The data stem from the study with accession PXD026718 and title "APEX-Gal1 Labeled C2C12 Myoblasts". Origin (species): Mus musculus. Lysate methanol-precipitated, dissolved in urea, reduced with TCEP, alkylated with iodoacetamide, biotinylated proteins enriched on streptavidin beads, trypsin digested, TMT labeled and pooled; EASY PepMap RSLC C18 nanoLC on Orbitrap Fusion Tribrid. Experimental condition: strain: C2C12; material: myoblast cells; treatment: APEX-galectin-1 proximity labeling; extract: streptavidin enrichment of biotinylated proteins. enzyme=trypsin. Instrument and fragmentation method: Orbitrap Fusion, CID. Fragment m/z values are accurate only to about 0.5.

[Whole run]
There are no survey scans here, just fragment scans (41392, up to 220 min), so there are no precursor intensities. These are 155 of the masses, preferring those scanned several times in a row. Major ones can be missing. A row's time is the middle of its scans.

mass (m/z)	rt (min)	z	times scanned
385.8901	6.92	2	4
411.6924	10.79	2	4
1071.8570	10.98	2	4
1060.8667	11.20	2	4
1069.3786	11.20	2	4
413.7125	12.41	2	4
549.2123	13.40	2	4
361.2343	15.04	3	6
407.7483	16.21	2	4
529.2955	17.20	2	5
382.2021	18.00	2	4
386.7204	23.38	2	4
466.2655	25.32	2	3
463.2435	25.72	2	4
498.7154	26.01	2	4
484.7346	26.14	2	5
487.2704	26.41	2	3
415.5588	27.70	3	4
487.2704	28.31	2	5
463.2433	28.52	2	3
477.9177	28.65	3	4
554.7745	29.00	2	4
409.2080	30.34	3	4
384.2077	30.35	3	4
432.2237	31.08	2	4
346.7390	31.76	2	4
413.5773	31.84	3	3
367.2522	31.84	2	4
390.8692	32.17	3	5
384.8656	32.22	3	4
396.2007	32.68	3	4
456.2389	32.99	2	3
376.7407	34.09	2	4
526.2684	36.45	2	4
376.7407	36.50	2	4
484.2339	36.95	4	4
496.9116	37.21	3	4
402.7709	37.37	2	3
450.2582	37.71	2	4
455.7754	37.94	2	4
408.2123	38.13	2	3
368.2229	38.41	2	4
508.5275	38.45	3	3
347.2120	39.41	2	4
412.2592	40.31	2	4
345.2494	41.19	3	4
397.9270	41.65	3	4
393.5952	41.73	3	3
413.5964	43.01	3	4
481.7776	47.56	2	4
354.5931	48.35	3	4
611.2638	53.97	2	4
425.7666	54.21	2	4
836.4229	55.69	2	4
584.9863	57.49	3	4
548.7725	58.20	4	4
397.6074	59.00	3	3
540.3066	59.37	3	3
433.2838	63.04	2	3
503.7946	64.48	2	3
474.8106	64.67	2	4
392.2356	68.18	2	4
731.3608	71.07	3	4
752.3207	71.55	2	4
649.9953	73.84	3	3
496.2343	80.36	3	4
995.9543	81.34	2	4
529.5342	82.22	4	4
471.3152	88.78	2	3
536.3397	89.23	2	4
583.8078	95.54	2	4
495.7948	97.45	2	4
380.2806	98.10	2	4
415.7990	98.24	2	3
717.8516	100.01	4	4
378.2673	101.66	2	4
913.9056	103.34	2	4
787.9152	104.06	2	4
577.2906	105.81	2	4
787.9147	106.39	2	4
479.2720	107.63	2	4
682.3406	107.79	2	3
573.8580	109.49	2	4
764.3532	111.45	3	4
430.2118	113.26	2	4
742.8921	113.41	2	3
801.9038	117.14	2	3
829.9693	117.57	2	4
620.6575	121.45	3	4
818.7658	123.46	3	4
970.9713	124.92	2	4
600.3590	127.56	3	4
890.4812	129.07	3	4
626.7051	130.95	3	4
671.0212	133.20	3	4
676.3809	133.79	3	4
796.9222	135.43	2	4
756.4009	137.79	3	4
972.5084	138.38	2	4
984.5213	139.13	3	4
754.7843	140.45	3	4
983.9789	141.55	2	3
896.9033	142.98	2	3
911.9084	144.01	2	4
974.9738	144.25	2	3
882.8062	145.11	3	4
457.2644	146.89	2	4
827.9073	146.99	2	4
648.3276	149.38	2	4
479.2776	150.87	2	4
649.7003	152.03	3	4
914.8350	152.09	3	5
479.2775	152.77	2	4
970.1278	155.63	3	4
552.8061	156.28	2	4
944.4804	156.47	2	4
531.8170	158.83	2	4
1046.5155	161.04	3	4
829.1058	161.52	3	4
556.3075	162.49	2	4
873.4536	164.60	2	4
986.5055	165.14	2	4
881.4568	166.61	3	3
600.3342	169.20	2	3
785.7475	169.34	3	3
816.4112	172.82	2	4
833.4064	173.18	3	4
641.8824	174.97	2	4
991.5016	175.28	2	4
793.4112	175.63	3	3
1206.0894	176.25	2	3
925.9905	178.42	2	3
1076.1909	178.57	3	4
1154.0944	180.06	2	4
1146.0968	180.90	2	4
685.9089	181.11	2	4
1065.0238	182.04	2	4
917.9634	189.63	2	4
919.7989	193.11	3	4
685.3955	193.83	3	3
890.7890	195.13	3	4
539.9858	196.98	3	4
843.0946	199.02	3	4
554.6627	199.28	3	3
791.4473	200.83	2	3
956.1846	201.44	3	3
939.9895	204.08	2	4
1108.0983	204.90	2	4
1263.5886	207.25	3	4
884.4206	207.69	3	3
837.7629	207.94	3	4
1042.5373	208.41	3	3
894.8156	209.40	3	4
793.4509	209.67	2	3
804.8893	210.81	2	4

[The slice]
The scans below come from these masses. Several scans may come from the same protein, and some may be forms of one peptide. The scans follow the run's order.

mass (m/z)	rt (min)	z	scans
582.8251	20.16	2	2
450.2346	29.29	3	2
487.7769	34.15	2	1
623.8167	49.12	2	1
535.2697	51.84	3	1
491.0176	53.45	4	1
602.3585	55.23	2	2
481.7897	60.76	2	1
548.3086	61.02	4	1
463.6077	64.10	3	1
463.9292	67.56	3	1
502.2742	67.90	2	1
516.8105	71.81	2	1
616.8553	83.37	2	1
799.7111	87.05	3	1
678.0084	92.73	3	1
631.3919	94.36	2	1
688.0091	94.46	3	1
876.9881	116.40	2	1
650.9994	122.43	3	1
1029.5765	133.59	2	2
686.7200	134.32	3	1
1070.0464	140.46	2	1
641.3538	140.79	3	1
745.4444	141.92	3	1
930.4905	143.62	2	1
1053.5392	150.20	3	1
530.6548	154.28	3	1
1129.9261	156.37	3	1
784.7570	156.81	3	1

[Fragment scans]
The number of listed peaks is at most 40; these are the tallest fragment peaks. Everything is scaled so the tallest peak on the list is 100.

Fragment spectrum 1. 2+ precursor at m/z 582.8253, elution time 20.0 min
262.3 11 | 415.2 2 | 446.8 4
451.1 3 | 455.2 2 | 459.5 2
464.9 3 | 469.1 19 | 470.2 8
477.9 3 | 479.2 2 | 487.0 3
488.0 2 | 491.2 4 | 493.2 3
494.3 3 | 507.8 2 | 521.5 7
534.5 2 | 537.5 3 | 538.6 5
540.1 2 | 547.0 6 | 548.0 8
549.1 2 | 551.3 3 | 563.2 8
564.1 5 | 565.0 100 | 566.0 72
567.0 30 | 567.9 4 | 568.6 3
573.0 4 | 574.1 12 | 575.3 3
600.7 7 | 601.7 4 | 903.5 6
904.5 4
Ions assigned: no assignments
Peptide candidates: no peptide assigned

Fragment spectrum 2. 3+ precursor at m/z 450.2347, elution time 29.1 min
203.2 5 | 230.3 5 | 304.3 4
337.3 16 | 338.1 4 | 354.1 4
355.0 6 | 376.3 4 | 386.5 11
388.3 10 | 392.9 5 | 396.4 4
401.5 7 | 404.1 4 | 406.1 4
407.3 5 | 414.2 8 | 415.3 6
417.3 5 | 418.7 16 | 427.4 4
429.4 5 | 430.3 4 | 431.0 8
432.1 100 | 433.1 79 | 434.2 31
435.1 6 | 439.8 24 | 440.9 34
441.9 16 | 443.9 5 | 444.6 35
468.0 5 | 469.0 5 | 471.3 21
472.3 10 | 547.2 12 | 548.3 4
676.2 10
Ions assigned: {"304.3": "y2 +ER", "432.1": "y3 +Q", "547.2": "y4 +D", "676.2": "y5 +E", "396.4": "y6^2 +D", "439.8": "y7^2 +S", "471.3": "b2 +LK(tmt)", "337.3": "b4^2 +SD", "414.2": "y3-18", "444.6": "parent-18^3", "548.3": "y4 M+1"}
Peptide candidates:
- LK(tmt)SDEDQER (99%)
From: Peptidyl-prolyl cis-trans isomerase FKBP10 (Fkbp10, Q61576)

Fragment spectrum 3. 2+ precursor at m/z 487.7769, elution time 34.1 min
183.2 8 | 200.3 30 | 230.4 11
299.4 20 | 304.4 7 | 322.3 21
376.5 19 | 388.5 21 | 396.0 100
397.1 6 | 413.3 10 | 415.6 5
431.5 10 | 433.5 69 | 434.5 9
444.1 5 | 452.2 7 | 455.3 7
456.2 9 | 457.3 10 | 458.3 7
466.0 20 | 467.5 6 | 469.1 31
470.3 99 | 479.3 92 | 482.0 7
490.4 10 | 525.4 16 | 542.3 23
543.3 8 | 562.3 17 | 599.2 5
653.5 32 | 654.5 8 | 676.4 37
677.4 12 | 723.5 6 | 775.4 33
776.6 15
Ions assigned: {"376.5": "y1 +K(tmt)", "433.5": "y2 +G", "562.3": "y3 +E", "676.4": "y4 +N", "775.4": "y5 +V", "388.5": "y5^2", "452.2": "y6^2 +Q", "200.3": "b2 +AQ", "299.4": "b3 +V", "413.3": "b4 +N", "542.3": "b5 +E", "599.2": "b6 +G", "183.2": "b2-17", "525.4": "b5-17", "479.3": "parent-18^2", "434.5": "y2 M+1", "543.3": "b5 M+1", "677.4": "y4 M+1", "776.6": "y5 M+1"}
Peptide candidates:
- AQVNEGK(tmt) (99%)
From: Peptidyl-prolyl cis-trans isomerase FKBP10 (Fkbp10, Q61576)

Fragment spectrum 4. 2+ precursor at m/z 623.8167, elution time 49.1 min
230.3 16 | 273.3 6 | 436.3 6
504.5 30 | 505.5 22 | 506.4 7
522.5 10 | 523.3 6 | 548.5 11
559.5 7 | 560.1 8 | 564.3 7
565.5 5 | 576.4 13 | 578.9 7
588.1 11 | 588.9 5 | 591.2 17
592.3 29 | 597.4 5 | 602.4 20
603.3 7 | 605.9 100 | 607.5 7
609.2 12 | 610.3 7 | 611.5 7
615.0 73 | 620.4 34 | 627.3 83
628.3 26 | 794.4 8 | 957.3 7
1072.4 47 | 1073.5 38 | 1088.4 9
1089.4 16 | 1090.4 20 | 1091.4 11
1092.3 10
Ions assigned: {"627.3": "y5", "620.4": "b3 +K(tmt)FD", "794.4": "b5 +SS", "957.3": "b6 +Y", "1072.4": "b7 +D", "609.2": "y5-18", "602.4": "b3-18", "592.3": "a3", "615.0": "parent-18^2", "628.3": "y5 M+1", "1073.5": "b7 M+1"}
Peptide candidates:
- K(tmt)FDSSYDR (75%)
From: Peptidyl-prolyl cis-trans isomerase FKBP10 (Fkbp10, Q61576) (or a close relative), if the peptide is right

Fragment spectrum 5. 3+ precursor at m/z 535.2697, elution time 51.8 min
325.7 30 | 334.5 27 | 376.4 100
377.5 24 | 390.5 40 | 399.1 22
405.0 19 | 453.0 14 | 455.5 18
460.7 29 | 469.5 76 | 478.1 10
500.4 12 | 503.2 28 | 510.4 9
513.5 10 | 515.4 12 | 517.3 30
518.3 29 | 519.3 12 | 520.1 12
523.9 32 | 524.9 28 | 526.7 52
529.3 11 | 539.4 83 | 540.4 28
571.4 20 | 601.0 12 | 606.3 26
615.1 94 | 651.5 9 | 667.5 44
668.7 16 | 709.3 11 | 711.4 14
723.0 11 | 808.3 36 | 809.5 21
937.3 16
Ions assigned: {"376.4": "y1 +K(tmt)", "539.4": "y2 +Y", "667.5": "y3 +Q", "334.5": "y3^2", "399.1": "y4^2 +E", "709.3": "b6", "808.3": "b7 +V", "405.0": "b7^2", "937.3": "b8 +E", "469.5": "b8^2", "615.1": "b10^2 +QY", "377.5": "y1 M+1", "540.4": "y2 M+1"}
Peptide candidates:
- AQHEDQVEQYK(tmt) (95%)
From: Prelamin-A/C (Lmna, P48678)

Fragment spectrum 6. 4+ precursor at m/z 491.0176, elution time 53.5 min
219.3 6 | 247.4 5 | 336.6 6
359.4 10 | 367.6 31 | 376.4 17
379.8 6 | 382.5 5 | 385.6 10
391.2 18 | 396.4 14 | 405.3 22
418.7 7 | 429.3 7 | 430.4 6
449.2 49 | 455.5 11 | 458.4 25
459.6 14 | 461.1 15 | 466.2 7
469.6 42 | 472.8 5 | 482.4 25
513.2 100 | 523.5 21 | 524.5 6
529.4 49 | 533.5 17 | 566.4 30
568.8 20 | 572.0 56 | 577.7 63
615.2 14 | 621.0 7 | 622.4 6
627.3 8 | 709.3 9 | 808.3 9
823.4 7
Compared with scan 5, the neutral mass is about 357.25 Da heavier. Recurring here: that scan's b6, b7, b8^2, b10^2 and y1. Moved by the same mass, divided by the ion's charge: scan 5's y3^2 to 513.2 (y4^2 here), y4^2 to 577.7 (y5^2 here).
Ions assigned: {"376.4": "y1 +K(tmt)", "367.6": "y2^2 +K(tmt)", "513.2": "y4^2 +QY", "577.7": "y5^2 +E", "627.3": "y6^2 +V", "466.2": "b4", "709.3": "b6 +DQ", "808.3": "b7 +V", "469.6": "b8^2 +E", "533.5": "b9^2 +Q", "615.2": "b10^2 +Y", "529.4": "b11^3 +K(tmt)", "449.2": "b4-17 or y3^2", "461.1": "y7^3 or b8-17^2"}
Peptide candidates:
- AQHEDQVEQYK(tmt)K(tmt) (99%)
From: Prelamin-A/C (Lmna, P48678)

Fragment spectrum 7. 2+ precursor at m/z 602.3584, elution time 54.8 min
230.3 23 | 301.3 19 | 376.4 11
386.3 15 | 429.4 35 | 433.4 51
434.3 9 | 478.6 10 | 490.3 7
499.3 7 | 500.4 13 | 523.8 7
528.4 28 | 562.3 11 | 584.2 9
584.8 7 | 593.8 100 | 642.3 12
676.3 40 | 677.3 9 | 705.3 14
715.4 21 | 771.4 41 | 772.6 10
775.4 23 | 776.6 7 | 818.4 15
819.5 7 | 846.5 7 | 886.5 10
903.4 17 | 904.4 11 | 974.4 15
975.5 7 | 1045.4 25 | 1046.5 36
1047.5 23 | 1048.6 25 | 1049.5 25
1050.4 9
Against scan 3, the neutral mass is about 229.16 Da heavier. Recurring here: scan 3's y1, y2, y3, y4 and y5. Shifted by that mass: that scan's b2 to 429.4, b3 to 528.4, b4 to 642.3, b5 to 771.4.
Ions assigned: {"376.4": "y1 +K(tmt)", "433.4": "y2 +G", "562.3": "y3 +E", "676.3": "y4 +N", "775.4": "y5 +V", "903.4": "y6 +Q", "301.3": "b1 +(tmt)-A", "429.4": "b2 +Q", "528.4": "b3 +V", "642.3": "b4 +N", "771.4": "b5 +E", "886.5": "y6-17", "500.4": "a3", "593.8": "parent-18^2", "434.3": "y2 M+1", "677.3": "y4 M+1", "772.6": "b5 M+1", "776.6": "y5 M+1", "904.4": "y6 M+1"}
Peptide candidates:
- (tmt)-AQVNEGK(tmt) (99%)
From: Peptidyl-prolyl cis-trans isomerase FKBP10 (Fkbp10, Q61576)

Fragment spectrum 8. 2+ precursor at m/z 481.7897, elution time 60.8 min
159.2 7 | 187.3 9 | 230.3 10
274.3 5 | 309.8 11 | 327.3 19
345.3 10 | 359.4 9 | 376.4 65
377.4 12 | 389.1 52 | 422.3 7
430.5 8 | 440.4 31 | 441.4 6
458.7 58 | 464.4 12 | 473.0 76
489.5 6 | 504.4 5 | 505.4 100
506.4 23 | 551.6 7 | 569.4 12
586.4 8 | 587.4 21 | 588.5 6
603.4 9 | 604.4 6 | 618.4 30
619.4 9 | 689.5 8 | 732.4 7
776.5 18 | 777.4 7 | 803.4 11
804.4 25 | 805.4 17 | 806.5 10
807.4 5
Ions assigned: {"376.4": "y1 +K(tmt)", "505.4": "y2 +E", "618.4": "y3 +L", "689.5": "y4 +A", "776.5": "y5 +S", "389.1": "y5^2", "187.3": "b2 +SV", "274.3": "b3 +S", "345.3": "b4 +A", "587.4": "b6 +LE", "359.4": "y1-17", "327.3": "b4-18", "440.4": "b5-18", "569.4": "b6-18", "159.2": "a2", "473.0": "parent-18^2", "377.4": "y1 M+1", "441.4": "b5-18 M+1", "506.4": "y2 M+1", "588.5": "b6 M+1", "619.4": "y3 M+1", "777.4": "y5 M+1"}
Peptide candidates:
- SVSALEK(tmt) (98%)
From: MLV-related proviral Env polyprotein (P10404)

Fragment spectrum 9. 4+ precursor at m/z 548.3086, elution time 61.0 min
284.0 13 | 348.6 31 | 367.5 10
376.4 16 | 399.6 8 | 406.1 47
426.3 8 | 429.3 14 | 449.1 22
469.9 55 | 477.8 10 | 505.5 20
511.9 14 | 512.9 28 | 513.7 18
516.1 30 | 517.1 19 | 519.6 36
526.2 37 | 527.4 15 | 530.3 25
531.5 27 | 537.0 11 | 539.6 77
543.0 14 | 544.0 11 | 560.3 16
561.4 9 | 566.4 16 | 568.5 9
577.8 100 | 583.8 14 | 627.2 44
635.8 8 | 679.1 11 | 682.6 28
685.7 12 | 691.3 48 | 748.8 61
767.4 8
Against scan 6, the neutral mass is about 229.16 Da heavier. Shared peaks include scan 6's y1, y2^2, y4^2 and y6^2. Moved by the same mass, divided by the ion's charge: that scan's b8^2 to 583.8.
Ions assigned: {"376.4": "y1 +K(tmt)", "367.5": "y2^2 +K(tmt)", "449.1": "y3^2 +Y", "512.9": "y4^2 +Q", "627.2": "y6^2 +VE", "691.3": "y7^2 +Q", "748.8": "y8^2 +D", "429.3": "b2 +(tmt)-AQ", "566.4": "b3 +H", "284.0": "b3^2", "348.6": "b4^2 +E", "406.1": "b5^2 +D", "469.9": "b6^2 +Q", "519.6": "b7^2 +V", "583.8": "b8^2 +E"}
Peptide candidates:
- (tmt)-AQHEDQVEQYK(tmt)K(tmt) (99%)
From: Prelamin-A/C (Lmna, P48678)

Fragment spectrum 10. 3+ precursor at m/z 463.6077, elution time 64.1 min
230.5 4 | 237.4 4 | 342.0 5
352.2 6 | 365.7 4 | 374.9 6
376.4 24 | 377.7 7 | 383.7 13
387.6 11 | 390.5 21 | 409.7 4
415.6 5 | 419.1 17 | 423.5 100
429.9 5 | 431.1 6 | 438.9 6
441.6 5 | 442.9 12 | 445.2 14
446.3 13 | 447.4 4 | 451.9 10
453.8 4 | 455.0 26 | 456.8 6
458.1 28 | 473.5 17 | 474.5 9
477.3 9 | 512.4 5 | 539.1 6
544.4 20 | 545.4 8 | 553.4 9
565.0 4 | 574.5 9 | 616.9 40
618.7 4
Ions assigned: {"376.4": "y1 +K(tmt)", "473.5": "y2 +P", "423.5": "y5^2 or b5^2", "544.4": "y3 or b3"}
Peptide candidates:
- (tmt)-RASWDAPK(tmt) (90%)
From: a variant or close relative of MLV-related proviral Env polyprotein (P10404)

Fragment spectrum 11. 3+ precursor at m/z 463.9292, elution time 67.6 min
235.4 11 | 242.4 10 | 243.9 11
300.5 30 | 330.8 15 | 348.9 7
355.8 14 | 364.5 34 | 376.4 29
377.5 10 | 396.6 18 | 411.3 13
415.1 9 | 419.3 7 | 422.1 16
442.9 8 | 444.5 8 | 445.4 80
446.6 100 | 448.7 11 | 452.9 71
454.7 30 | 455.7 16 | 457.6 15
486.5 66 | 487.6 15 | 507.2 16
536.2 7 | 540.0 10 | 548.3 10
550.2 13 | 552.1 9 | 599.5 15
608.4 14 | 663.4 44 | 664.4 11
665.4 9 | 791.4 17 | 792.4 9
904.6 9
Ions assigned: {"419.3": "y3 +MLR", "548.3": "y4 +E", "663.4": "y5 +D", "791.4": "y6 +Q", "396.6": "y6^2", "904.6": "y7 +L", "452.9": "y7^2", "243.9": "b2^2 +K(tmt)Q", "599.5": "b3 +L", "300.5": "b3^2", "364.5": "b4^2 +Q", "422.1": "b5^2 +D", "552.1": "b7^2 +EM", "608.4": "b8^2 +L", "486.5": "b2 or b6^2", "664.4": "y5 M+1", "792.4": "y6 M+1"}
Peptide candidates:
- K(tmt)QLQDEMLR (90%)
From: Prelamin-A/C (Lmna, P48678)

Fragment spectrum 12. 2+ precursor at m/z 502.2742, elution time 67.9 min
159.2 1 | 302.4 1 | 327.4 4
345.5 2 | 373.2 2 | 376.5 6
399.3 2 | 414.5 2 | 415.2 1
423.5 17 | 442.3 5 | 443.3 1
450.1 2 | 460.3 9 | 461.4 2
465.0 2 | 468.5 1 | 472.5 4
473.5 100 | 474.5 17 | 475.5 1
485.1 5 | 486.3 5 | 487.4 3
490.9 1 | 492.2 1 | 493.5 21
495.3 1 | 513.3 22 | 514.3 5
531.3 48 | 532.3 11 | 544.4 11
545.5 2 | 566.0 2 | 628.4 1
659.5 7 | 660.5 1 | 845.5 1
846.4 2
Ions assigned: {"376.5": "y1 +K(tmt)", "473.5": "y2 +P", "544.4": "y3 +A", "659.5": "y4 +D", "423.5": "y5^2 +W", "345.5": "b3 +ASW", "460.3": "b4 +D", "531.3": "b5 +A", "628.4": "b6 +P", "414.5": "y5-18^2", "327.4": "b3-18", "442.3": "b4-18", "513.3": "b5-18", "493.5": "parent-18^2", "443.3": "b4-18 M+1", "461.4": "b4 M+1", "474.5": "y2 M+1", "532.3": "b5 M+1", "545.5": "y3 M+1", "660.5": "y4 M+1"}
Peptide candidates:
- ASWDAPK(tmt) (98%)
From: a variant or close relative of MLV-related proviral Env polyprotein (P10404)

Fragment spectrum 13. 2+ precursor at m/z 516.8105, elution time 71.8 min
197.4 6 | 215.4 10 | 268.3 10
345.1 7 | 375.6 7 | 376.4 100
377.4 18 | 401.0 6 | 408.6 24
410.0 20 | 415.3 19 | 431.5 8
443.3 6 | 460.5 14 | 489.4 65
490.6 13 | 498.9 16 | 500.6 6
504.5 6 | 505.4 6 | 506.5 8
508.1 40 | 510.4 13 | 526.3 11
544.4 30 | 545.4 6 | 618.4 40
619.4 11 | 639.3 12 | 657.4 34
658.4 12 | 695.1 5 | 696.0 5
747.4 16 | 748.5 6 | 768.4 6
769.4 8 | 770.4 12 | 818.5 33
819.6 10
Ions assigned: {"376.4": "y1 +K(tmt)", "489.4": "y2 +L", "618.4": "y3 +E", "747.4": "y4 +E", "818.5": "y5 +A", "410.0": "y5^2", "460.5": "y6^2 +T", "415.3": "b4", "544.4": "b5 +E", "657.4": "b6 +L", "268.3": "b3-18", "526.3": "b5-18", "508.1": "parent-18^2", "377.4": "y1 M+1", "490.6": "y2 M+1", "545.4": "b5 M+1", "619.4": "y3 M+1", "658.4": "b6 M+1", "748.5": "y4 M+1", "819.6": "y5 M+1"}
Peptide candidates:
- ITAEELK(tmt) (99%)
From: Peptidyl-prolyl cis-trans isomerase FKBP10 (Fkbp10, Q61576) (or a close relative)

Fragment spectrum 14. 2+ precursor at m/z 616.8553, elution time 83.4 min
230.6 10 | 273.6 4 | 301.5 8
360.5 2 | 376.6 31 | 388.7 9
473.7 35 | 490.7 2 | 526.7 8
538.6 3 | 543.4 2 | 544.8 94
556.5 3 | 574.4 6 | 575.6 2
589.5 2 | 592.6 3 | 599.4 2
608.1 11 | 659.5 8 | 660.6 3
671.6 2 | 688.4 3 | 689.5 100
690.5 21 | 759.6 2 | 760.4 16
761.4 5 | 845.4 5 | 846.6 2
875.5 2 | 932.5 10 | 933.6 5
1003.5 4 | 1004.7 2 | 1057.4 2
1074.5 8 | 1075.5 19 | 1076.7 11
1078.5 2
Against scan 12, this peptide measures about 229.16 Da heavier. Recurring here: that scan's y1, y2, y3 and y4. Moved by the same mass: scan 12's b3 to 574.4, b4 to 689.5, b5 to 760.4.
Ions assigned: {"376.6": "y1 +K(tmt)", "473.7": "y2 +P", "544.8": "y3 +A", "659.5": "y4 +D", "845.4": "y5 +W", "932.5": "y6 +S", "301.5": "b1 +(tmt)-A", "388.7": "b2 +S", "574.4": "b3 +W", "689.5": "b4 +D", "760.4": "b5 +A", "556.5": "b3-18", "671.6": "b4-18", "360.5": "a2", "608.1": "parent-18^2", "660.6": "y4 M+1", "690.5": "b4 M+1", "761.4": "b5 M+1", "846.6": "y5 M+1", "933.6": "y6 M+1"}
Peptide candidates:
- (tmt)-ASWDAPK(tmt) (99%)
From: a variant or close relative of MLV-related proviral Env polyprotein (P10404)

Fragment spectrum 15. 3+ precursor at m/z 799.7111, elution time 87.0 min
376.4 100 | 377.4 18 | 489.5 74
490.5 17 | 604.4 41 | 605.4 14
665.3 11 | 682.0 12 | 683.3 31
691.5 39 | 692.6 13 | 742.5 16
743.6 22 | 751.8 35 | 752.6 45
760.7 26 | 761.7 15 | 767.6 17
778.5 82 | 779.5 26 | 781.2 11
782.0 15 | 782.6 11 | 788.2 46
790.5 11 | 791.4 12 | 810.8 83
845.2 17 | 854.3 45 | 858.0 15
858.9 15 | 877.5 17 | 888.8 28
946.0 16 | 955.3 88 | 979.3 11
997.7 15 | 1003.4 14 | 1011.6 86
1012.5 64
Ions assigned: {"376.4": "y1 +K(tmt)", "489.5": "y2 +I", "604.4": "y3 +D", "691.5": "y4 +S", "778.5": "y5 +S", "877.5": "y6 +V", "781.2": "y12^2", "858.0": "y14^2 +GP", "979.3": "y16^2 +NQ", "683.3": "b6", "682.0": "b12^2", "810.8": "b15^2 +SAV", "854.3": "b16^2 +S", "955.3": "b18^2 +SD", "1011.6": "b19^2 +I", "665.3": "b6-18", "946.0": "b18-18^2", "377.4": "y1 M+1", "490.5": "y2 M+1", "605.4": "y3 M+1", "692.6": "y4 M+1", "779.5": "y5 M+1"}
Peptide candidates:
- NTPQNQGPC(cam)YDSSAVSSDIK(tmt) (99%)
From: MLV-related proviral Env polyprotein (P10404)

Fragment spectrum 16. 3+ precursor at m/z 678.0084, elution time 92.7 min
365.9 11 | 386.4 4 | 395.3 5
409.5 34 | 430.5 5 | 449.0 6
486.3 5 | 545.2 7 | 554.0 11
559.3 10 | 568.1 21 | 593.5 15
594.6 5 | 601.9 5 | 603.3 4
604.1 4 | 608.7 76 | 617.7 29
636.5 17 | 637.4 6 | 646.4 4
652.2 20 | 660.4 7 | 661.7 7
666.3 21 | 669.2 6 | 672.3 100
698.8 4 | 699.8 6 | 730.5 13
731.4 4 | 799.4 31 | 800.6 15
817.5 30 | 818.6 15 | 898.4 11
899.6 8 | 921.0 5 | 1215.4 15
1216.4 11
Ions assigned: {"636.5": "y5", "799.4": "y6 +Y", "898.4": "y7 +V", "1215.4": "y10 +PGY", "608.7": "y10^2", "652.2": "y11^2 +S", "430.5": "b2 +(tmt)-VT", "593.5": "b3 +Y", "730.5": "b4 +H", "365.9": "b4^2", "817.5": "b5 +S", "409.5": "b5^2", "486.3": "b7^2 +PG", "568.1": "b8^2 +Y", "617.7": "b9^2 +V", "698.8": "b10^2 +Y", "672.3": "parent-18^3", "594.6": "b3 M+1", "637.4": "y5 M+1", "731.4": "b4 M+1", "818.6": "b5 M+1", "1216.4": "y10 M+1"}
Peptide candidates:
- (tmt)-VTYHSPGYVYGQFER (99%)
From: MLV-related proviral Env polyprotein (P10404)

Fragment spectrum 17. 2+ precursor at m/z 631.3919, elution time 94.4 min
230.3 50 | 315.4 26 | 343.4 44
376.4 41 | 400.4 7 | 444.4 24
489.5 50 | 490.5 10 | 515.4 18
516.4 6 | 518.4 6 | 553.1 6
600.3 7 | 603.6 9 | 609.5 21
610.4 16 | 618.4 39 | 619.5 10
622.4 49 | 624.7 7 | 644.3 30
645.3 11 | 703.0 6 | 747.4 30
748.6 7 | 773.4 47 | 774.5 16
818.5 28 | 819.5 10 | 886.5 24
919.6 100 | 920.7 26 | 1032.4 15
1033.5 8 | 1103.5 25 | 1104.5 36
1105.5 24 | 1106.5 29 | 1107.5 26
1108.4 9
Relative to scan 13, the neutral mass is about 229.16 Da heavier. The peaks in common include that scan's y1, y2, y3, y4 and y5. Shifted by that mass: scan 13's b4 to 644.3, b5 to 773.4, b6 to 886.5.
Ions assigned: {"376.4": "y1 +K(tmt)", "489.5": "y2 +L", "618.4": "y3 +E", "747.4": "y4 +E", "818.5": "y5 +A", "919.6": "y6 +T", "343.4": "b1 +(tmt)-I", "444.4": "b2 +T", "515.4": "b3 +A", "644.3": "b4 +E", "773.4": "b5 +E", "886.5": "b6 +L", "315.4": "a1", "622.4": "parent-18^2", "490.5": "y2 M+1", "516.4": "b3 M+1", "619.5": "y3 M+1", "645.3": "b4 M+1", "748.6": "y4 M+1", "774.5": "b5 M+1", "819.5": "y5 M+1", "920.7": "y6 M+1"}
Peptide candidates:
- (tmt)-ITAEELK(tmt) (99%)
From: Peptidyl-prolyl cis-trans isomerase FKBP10 (Fkbp10, Q61576) (or a close relative)

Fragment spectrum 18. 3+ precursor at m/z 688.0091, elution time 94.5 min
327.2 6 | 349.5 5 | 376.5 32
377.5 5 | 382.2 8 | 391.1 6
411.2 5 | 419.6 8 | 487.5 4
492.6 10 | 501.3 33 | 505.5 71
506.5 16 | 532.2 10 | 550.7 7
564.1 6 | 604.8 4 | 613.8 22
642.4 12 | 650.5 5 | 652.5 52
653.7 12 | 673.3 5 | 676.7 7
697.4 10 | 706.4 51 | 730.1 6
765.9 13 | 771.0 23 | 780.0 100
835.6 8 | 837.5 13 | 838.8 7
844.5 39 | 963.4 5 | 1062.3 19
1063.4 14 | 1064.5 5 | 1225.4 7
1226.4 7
Ions assigned: {"376.5": "y1 +K(tmt)", "505.5": "y2 +E", "652.5": "y3 +F", "837.5": "y5 +GQ", "419.6": "y5^2", "550.7": "y7^2 +VY", "501.3": "b4", "963.4": "b8", "1062.3": "b9 +V", "532.2": "b9^2", "377.5": "y1 M+1", "506.5": "y2 M+1", "653.7": "y3 M+1", "1063.4": "b9 M+1"}
Peptide candidates:
- VTYHSPDYVYGQFEK(tmt) (99%)
From: a variant or close relative of MLV-related proviral Env polyprotein (P10404)

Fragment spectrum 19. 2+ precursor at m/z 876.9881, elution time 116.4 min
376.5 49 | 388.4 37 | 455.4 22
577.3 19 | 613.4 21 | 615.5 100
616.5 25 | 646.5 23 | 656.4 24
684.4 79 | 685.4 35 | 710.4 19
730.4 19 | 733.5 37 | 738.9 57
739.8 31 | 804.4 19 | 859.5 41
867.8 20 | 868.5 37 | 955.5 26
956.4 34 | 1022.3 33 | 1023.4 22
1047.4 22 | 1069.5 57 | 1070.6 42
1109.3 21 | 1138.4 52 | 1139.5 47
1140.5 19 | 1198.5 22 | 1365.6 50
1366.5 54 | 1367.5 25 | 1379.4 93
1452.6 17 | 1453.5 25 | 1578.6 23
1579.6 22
Ions assigned: {"615.5": "y5", "730.4": "y6 +D", "859.5": "y7 +E", "1069.5": "y9 +PL", "1365.6": "y13", "1452.6": "y14 +S", "388.4": "b2 +(tmt)-AS", "613.4": "b5 +PAG", "684.4": "b6 +A", "1138.4": "b10", "955.5": "y8-17", "656.4": "a6", "867.8": "parent-18^2", "616.5": "y5 M+1", "685.4": "b6 M+1", "1070.6": "y9 M+1", "1139.5": "b10 M+1"}
Peptide candidates:
- (tmt)-ASPAGAPLEDVVIER (99%)
From: Peptidyl-prolyl cis-trans isomerase FKBP10 (Fkbp10, Q61576)

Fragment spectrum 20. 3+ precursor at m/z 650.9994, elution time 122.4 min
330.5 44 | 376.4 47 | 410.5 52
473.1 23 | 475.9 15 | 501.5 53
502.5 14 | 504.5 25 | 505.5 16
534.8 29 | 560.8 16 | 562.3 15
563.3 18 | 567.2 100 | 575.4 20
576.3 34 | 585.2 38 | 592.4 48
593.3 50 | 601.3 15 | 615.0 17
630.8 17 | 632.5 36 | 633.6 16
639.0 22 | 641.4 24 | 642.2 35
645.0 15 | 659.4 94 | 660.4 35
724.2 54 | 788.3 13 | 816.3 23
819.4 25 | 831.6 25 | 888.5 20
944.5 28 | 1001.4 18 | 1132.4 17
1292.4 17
Ions assigned: {"376.4": "y1 +K(tmt)", "562.3": "y3 +GE", "659.4": "y4 +P", "330.5": "y4^2", "819.4": "y5 +C(cam)", "410.5": "y5^2", "475.9": "y6^2 +M", "504.5": "y7^2 +G", "560.8": "y8^2 +L", "831.6": "b6", "944.5": "b7 +L", "473.1": "b7^2", "1001.4": "b8 +G", "501.5": "b8^2", "1132.4": "b9 +M", "567.2": "b9^2", "1292.4": "b10 +C(cam)", "724.2": "b12^2 +PG", "788.3": "b13^2 +E", "641.4": "y4-18", "645.0": "parent-18^3", "660.4": "y4 M+1"}
Peptide candidates:
- (tmt)-GMDQGLLGMC(cam)PGEK(tmt) (99%)
From: Peptidyl-prolyl cis-trans isomerase FKBP10 (Fkbp10, Q61576)

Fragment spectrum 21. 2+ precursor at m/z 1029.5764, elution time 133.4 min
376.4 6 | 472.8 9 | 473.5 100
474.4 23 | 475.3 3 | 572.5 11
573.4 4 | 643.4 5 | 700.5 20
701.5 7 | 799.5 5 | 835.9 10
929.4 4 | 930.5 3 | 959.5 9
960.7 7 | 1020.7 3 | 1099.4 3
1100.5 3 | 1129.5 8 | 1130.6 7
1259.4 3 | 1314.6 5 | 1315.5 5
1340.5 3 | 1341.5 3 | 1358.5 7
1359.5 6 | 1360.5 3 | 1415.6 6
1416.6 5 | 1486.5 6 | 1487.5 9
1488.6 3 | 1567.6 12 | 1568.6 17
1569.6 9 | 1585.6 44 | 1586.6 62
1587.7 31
Ions assigned: {"376.4": "y1 +K(tmt)", "473.5": "y2 +P", "572.5": "y3 +V", "700.5": "y5 +GA", "799.5": "y6 +V", "959.5": "y7 +C(cam)", "1129.5": "y9 +GL", "1314.6": "y11 +GQ", "929.4": "b9", "1099.4": "b11 +GL", "1259.4": "b12 +C(cam)", "1358.5": "b13 +V", "1486.5": "b15 +GA", "1585.6": "b16 +V", "1340.5": "b13-18", "1341.5": "b13-17", "1567.6": "b16-18", "1568.6": "b16-17", "474.4": "y2 M+1", "573.4": "y3 M+1", "701.5": "y5 M+1", "930.5": "b9 M+1", "960.7": "y7 M+1", "1100.5": "b11 M+1", "1130.6": "y9 M+1", "1315.5": "y11 M+1", "1359.5": "b13 M+1", "1569.6": "b16-17 M+1"}
Peptide candidates:
- LTLSEVTGQGLC(cam)VGAVPK(tmt) (99%)
From: MLV-related proviral Env polyprotein (P10404)

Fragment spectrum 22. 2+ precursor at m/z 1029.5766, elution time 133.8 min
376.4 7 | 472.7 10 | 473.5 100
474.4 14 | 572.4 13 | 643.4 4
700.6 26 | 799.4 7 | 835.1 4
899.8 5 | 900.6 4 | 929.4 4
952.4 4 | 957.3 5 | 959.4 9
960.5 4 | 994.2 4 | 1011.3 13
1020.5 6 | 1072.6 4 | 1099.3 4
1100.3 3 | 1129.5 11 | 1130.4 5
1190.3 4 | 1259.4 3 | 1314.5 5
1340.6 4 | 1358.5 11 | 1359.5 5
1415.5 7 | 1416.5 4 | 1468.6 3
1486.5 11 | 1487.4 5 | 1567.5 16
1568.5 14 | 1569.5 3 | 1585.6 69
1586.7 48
Same precursor as scan 21 and at about the same time. Recurring here: that scan's y1, y2, y3, y5, y6, y7, y9 and y11.
Ions assigned: {"376.4": "y1 +K(tmt)", "473.5": "y2 +P", "572.4": "y3 +V", "700.6": "y5 +GA", "799.4": "y6 +V", "959.4": "y7 +C(cam)", "1072.6": "y8 +L", "1129.5": "y9 +G", "1314.5": "y11 +GQ", "929.4": "b9", "1099.3": "b11 +GL", "1259.4": "b12 +C(cam)", "1358.5": "b13 +V", "1486.5": "b15 +GA", "1585.6": "b16 +V", "1340.6": "b13-18", "1468.6": "b15-18", "1567.5": "b16-18", "1020.5": "parent-18^2", "474.4": "y2 M+1", "960.5": "y7 M+1", "1100.3": "b11 M+1", "1130.4": "y9 M+1", "1359.5": "b13 M+1", "1487.4": "b15 M+1", "1568.5": "b16-18 M+1", "1586.7": "b16 M+1"}
Peptide candidates:
- LTLSEVTGQGLC(cam)VGAVPK(tmt) (99%)
From: MLV-related proviral Env polyprotein (P10404)

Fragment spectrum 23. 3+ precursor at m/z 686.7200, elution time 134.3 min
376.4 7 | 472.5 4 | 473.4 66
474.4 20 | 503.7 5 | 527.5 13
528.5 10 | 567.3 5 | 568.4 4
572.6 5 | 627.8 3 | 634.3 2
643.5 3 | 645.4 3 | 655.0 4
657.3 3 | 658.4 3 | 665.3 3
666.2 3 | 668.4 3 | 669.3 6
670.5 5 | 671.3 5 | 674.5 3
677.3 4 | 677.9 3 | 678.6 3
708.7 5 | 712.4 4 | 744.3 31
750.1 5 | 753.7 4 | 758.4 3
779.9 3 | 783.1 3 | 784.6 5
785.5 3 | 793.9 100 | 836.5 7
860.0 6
Ions assigned: {"376.4": "y1 +K(tmt)", "473.4": "y2 +P", "572.6": "y3 +V", "744.3": "b15^2 or b7", "474.4": "y2 M+1"}
Peptide candidates:
- LTLSEVTGQGLC(cam)VGAVPK(tmt) (35%)
From: MLV-related proviral Env polyprotein (P10404), if the peptide is right

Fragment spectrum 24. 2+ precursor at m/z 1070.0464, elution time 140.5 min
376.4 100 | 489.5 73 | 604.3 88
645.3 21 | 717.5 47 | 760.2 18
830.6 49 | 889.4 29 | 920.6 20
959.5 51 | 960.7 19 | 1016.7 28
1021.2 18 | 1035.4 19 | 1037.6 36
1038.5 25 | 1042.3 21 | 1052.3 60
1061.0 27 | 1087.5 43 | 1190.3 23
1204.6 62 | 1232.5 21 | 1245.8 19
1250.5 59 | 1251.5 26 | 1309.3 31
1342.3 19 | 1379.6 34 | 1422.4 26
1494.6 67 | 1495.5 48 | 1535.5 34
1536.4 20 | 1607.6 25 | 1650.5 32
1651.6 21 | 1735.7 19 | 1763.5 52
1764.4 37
Ions assigned: {"489.5": "y2 +IK(tmt)", "604.3": "y3 +D", "717.5": "y4 +L", "830.6": "y5 +L", "959.5": "y6 +E", "1087.5": "y7 +Q", "1250.5": "y8 +Y", "1379.6": "y9 +E", "1494.6": "y10 +D", "1607.6": "y11 +L", "1735.7": "y12 +Q", "645.3": "b5", "760.2": "b6 +D", "889.4": "b7 +E", "1052.3": "b8 +Y", "1309.3": "b10 +QE", "1422.4": "b11 +L", "1535.5": "b12 +L", "1650.5": "b13 +D", "1763.5": "b14 +I", "1232.5": "y8-18", "1035.4": "b8-17", "1061.0": "parent-18^2", "1251.5": "y8 M+1", "1495.5": "y10 M+1", "1536.4": "b12 M+1", "1651.6": "b13 M+1", "1764.4": "b14 M+1"}
Peptide candidates:
- M(ox)QQQLDEYQELLDIK(tmt) (99%)
From: Prelamin-A/C (Lmna, P48678)

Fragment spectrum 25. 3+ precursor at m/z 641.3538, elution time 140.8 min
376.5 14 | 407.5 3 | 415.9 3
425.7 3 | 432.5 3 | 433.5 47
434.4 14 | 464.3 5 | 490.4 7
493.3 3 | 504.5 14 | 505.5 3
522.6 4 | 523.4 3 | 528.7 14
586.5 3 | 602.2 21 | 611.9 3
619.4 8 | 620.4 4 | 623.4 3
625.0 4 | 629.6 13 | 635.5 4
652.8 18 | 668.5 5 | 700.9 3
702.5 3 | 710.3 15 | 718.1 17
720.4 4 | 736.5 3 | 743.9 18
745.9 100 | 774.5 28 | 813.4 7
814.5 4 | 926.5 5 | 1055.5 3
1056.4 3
Ions assigned: {"376.5": "y1 +K(tmt)", "433.5": "y2 +G", "504.5": "y3 +A", "619.4": "y4 +D", "720.4": "y5 +T", "813.4": "b5", "926.5": "b6 +L", "528.7": "b7^2 +E", "602.2": "b8^2 +F", "702.5": "y5-18", "652.8": "b9^2 or y10-18^2", "710.3": "y11^2 or b10^2", "505.5": "y3 M+1", "620.4": "y4 M+1", "814.5": "b5 M+1"}
Peptide candidates:
- (tmt)-C(cam)NPLVLEFTDAGK(tmt) (99%)
From: MLV-related proviral Env polyprotein (P10404)

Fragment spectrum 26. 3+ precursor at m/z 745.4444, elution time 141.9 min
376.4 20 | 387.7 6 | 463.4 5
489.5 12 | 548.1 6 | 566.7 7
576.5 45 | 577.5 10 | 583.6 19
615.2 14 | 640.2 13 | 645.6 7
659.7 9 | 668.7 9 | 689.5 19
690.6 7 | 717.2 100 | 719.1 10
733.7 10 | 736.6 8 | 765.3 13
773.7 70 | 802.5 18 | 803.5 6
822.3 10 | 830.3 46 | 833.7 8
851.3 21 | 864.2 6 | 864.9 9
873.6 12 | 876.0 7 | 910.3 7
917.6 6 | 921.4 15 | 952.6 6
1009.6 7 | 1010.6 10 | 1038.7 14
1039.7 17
Ions assigned: {"376.4": "y1 +K(tmt)", "489.5": "y2 +L", "576.5": "y3 +S", "689.5": "y4 +I", "802.5": "y5 +L", "917.6": "y6 +D", "910.3": "y12^2", "566.7": "b6^2", "659.7": "b7^2 +W", "717.2": "b8^2 +D", "830.3": "b10^2 +LI", "873.6": "b11^2 +S", "921.4": "b12-18^2", "773.7": "b9^2 or b2", "577.5": "y3 M+1", "690.6": "y4 M+1", "803.5": "y5 M+1"}
Peptide candidates:
- (tmt)-WK(tmt)PSSSWDLISLK(tmt) (99%)
From: MLV-related proviral Env polyprotein (P10404)

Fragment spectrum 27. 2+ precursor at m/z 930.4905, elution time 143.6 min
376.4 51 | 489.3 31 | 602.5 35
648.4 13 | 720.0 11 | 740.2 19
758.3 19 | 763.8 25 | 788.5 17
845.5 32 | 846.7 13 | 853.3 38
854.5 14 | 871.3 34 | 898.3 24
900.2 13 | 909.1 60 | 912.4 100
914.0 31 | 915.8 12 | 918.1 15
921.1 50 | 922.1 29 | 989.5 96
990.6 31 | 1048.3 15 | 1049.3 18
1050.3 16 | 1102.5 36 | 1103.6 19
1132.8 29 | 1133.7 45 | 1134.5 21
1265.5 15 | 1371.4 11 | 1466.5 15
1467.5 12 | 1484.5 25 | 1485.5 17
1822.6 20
Ions assigned: {"376.4": "y1 +K(tmt)", "489.3": "y2 +I", "602.5": "y3 +L", "788.5": "y4 +W", "845.5": "y5 +G", "989.5": "y7 +GS", "1102.5": "y8 +I", "1265.5": "y9 +Y", "758.3": "b7", "871.3": "b8 +I", "1371.4": "b13", "1484.5": "b14 +I", "740.2": "b7-18", "853.3": "b8-18", "921.1": "parent-18^2", "846.7": "y5 M+1", "854.5": "b8-18 M+1", "990.6": "y7 M+1", "1103.6": "y8 M+1", "1485.5": "b14 M+1"}
Peptide candidates:
- GGTYDTYIGSGWLIK(tmt) (99%)
From: Peptidyl-prolyl cis-trans isomerase FKBP10 (Fkbp10, Q61576)

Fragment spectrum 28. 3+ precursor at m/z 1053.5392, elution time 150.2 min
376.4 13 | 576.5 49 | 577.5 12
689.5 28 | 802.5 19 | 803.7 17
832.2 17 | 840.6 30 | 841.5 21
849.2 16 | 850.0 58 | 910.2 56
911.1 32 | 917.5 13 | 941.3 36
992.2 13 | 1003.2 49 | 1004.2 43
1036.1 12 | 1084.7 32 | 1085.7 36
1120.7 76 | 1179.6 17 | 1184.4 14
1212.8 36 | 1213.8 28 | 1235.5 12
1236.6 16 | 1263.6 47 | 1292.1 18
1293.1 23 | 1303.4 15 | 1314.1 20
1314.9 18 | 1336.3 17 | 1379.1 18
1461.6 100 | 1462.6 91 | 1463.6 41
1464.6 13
Against scan 26, this peptide measures about 924.28 Da heavier. Recurring here: that scan's y1, y3, y4, y5, y6 and y12^2. Shifted by that mass, divided by the ion's charge: that scan's b10^2 to 1292.1 (b20^2 here).
Ions assigned: {"376.4": "y1 +K(tmt)", "576.5": "y3 +SL", "689.5": "y4 +I", "802.5": "y5 +L", "917.5": "y6 +D", "1461.6": "y11", "910.2": "y12^2 +K(tmt)", "1003.2": "y13^2 +W", "1084.7": "y14^2 +Y", "1184.4": "y16^2 +QA", "1212.8": "y17^2 +G", "1263.6": "y18^2 +T", "1314.1": "y19^2 +T", "849.2": "b12^2", "941.3": "b14^2 +PS", "1235.5": "b19^2", "1292.1": "b20^2 +I", "840.6": "b12-18^2", "577.5": "y3 M+1", "1462.6": "y11 M+1"}
Peptide candidates:
- WGC(cam)ETTGQAYWK(tmt)PSSSWDLISLK(tmt) (99%)
From: MLV-related proviral Env polyprotein (P10404)

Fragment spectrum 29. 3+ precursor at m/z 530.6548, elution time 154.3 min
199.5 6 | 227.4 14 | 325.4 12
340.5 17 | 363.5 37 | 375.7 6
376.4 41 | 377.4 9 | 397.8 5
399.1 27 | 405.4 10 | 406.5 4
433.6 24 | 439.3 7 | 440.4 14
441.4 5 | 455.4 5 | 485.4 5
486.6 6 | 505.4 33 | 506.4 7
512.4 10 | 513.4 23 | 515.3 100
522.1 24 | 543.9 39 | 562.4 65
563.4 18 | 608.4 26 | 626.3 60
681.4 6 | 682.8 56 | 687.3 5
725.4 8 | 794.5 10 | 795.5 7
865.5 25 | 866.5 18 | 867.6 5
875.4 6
Ions assigned: {"376.4": "y1 +K(tmt)", "505.4": "y2 +E", "562.4": "y3 +G", "725.4": "y4 +Y", "363.5": "y4^2", "455.4": "y6^2 +LA", "626.3": "y9^2 +PPF", "682.8": "y10^2 +I", "681.4": "b6", "794.5": "b7 +L", "397.8": "b7^2", "865.5": "b8 +A", "433.6": "b8^2", "515.3": "b9^2 +Y", "377.4": "y1 M+1", "563.4": "y3 M+1", "866.5": "b8 M+1"}
Peptide candidates:
- IIIPPFLAYGEK(tmt) (99%)
From: Peptidyl-prolyl cis-trans isomerase FKBP10 (Fkbp10, Q61576)

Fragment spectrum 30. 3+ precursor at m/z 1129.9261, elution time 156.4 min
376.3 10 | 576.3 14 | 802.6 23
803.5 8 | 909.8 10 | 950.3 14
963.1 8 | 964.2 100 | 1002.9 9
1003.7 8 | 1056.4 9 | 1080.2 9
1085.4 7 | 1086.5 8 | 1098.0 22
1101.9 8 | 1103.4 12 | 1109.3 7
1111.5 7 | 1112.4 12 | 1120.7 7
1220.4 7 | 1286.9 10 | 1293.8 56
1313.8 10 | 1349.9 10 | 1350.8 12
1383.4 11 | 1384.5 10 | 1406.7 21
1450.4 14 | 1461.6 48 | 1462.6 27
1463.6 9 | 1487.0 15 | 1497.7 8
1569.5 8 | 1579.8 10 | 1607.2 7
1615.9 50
Compared with scan 28, the neutral mass is about 229.16 Da heavier. Shared peaks include scan 28's y1, y3, y5, y11, y12^2, y13^2 and y19^2. Moved by the same mass, divided by the ion's charge: that scan's b14^2 to 1056.4, b19^2 to 1349.9, b20^2 to 1406.7.
Ions assigned: {"376.3": "y1 +K(tmt)", "576.3": "y3 +SL", "802.6": "y5 +LI", "1103.4": "y7 +WD", "1461.6": "y11", "909.8": "y12^2 +K(tmt)", "1002.9": "y13^2 +W", "1313.8": "y19^2", "1487.0": "y22^2 +GC(cam)E", "1220.4": "b9", "1383.4": "b10 +Y", "1569.5": "b11 +W", "1056.4": "b14^2 +K(tmt)PS", "1293.8": "b18^2", "1349.9": "b19^2 +L", "1406.7": "b20^2 +I", "1450.4": "b21^2 +S", "1085.4": "y7-18", "1086.5": "y7-17", "1497.7": "b22-18^2", "964.2": "b6 or b12^2", "803.5": "y5 M+1", "1384.5": "b10 M+1", "1462.6": "y11 M+1"}
Peptide candidates:
- (tmt)-WGC(cam)ETTGQAYWK(tmt)PSSSWDLISLK(tmt) (99%)
From: MLV-related proviral Env polyprotein (P10404)

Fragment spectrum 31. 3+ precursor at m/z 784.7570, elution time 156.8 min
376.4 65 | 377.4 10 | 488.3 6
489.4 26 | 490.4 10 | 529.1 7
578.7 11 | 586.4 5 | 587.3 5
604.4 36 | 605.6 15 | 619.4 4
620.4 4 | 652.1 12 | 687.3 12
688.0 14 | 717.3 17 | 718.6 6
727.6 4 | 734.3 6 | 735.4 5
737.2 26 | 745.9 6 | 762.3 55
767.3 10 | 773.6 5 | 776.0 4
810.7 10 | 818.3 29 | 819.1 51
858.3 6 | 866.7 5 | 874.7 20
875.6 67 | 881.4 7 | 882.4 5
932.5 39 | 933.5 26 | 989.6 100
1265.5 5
Against scan 24, the neutral mass is about 213.17 Da heavier. Shared peaks include that scan's y2, y3 and y4. Shifted by that mass: scan 24's b8 to 1265.5.
Ions assigned: {"376.4": "y1 +K(tmt)", "489.4": "y2 +I", "604.4": "y3 +D", "717.3": "y4 +L", "1265.5": "b8", "762.3": "b10^2 +QE", "818.3": "b11^2 +L", "586.4": "y3-18", "932.5": "y13^2 or b13^2", "377.4": "y1 M+1", "490.4": "y2 M+1", "605.6": "y3 M+1"}
Peptide candidates:
- (tmt)-MQQQLDEYQELLDIK(tmt) (90%)
From: Prelamin-A/C (Lmna, P48678)

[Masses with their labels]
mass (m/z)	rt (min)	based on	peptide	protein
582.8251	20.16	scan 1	not assigned	-
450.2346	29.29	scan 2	LK(tmt)SDEDQER	Fkbp10
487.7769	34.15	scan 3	AQVNEGK(tmt)	Fkbp10
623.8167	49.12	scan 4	K(tmt)FDSSYDR (uncertain)	Fkbp10 (or a close relative), if the peptide is right
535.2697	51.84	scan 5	AQHEDQVEQYK(tmt)	Lmna
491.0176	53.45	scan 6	AQHEDQVEQYK(tmt)K(tmt)	Lmna
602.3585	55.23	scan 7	(tmt)-AQVNEGK(tmt)	Fkbp10
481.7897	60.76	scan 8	SVSALEK(tmt)	MLV-related proviral Env polyprotein (P10404)
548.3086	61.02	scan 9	(tmt)-AQHEDQVEQYK(tmt)K(tmt)	Lmna
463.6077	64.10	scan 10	(tmt)-RASWDAPK(tmt)	a variant or close relative of MLV-related proviral Env polyprotein (P10404)
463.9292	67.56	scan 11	K(tmt)QLQDEMLR	Lmna
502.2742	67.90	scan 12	ASWDAPK(tmt)	a variant or close relative of MLV-related proviral Env polyprotein (P10404)
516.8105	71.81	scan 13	ITAEELK(tmt)	Fkbp10 (or a close relative)
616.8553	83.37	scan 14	(tmt)-ASWDAPK(tmt)	a variant or close relative of MLV-related proviral Env polyprotein (P10404)
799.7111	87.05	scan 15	NTPQNQGPC(cam)YDSSAVSSDIK(tmt)	MLV-related proviral Env polyprotein (P10404)
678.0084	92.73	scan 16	(tmt)-VTYHSPGYVYGQFER	MLV-related proviral Env polyprotein (P10404)
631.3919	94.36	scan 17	(tmt)-ITAEELK(tmt)	Fkbp10 (or a close relative)
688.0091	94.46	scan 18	VTYHSPDYVYGQFEK(tmt)	a variant or close relative of MLV-related proviral Env polyprotein (P10404)
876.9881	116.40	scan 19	(tmt)-ASPAGAPLEDVVIER	Fkbp10
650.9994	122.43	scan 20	(tmt)-GMDQGLLGMC(cam)PGEK(tmt)	Fkbp10
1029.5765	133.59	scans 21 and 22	LTLSEVTGQGLC(cam)VGAVPK(tmt)	MLV-related proviral Env polyprotein (P10404)
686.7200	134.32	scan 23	LTLSEVTGQGLC(cam)VGAVPK(tmt) (only a guess)	MLV-related proviral Env polyprotein (P10404), if the peptide is right
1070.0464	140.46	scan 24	M(ox)QQQLDEYQELLDIK(tmt)	Lmna
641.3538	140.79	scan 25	(tmt)-C(cam)NPLVLEFTDAGK(tmt)	MLV-related proviral Env polyprotein (P10404)
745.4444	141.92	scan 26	(tmt)-WK(tmt)PSSSWDLISLK(tmt)	MLV-related proviral Env polyprotein (P10404)
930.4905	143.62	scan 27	GGTYDTYIGSGWLIK(tmt)	Fkbp10
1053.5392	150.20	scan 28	WGC(cam)ETTGQAYWK(tmt)PSSSWDLISLK(tmt)	MLV-related proviral Env polyprotein (P10404)
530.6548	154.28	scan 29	IIIPPFLAYGEK(tmt)	Fkbp10
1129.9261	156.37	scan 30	(tmt)-WGC(cam)ETTGQAYWK(tmt)PSSSWDLISLK(tmt)	MLV-related proviral Env polyprotein (P10404)
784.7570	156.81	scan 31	(tmt)-MQQQLDEYQELLDIK(tmt)	Lmna

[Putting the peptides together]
- Scans 2, 3, 7, 13, 17, 19, 20, 27 and 29: 7 peptides of Peptidyl-prolyl cis-trans isomerase FKBP10 (Fkbp10, Q61576). These scans cover residues 33-47, 197-225, 228-239, 527-533 and 561-576 of its 581 residues. 1 of the peptides could also come from a close relative. Scan 4 may belong here too.
- Scans 5, 6, 9, 11, 24 and 31: 4 peptides of Prelamin-A/C (Lmna, P48678). These scans cover residues 181-189, 250-261 and 352-366 of its 665 residues.
- Scans 8, 10, 12, 14, 15, 16, 18, 21, 22, 25, 26, 28 and 30: 10 peptides of MLV-related proviral Env polyprotein (P10404) or of its close relatives. Scan 23 may belong here too.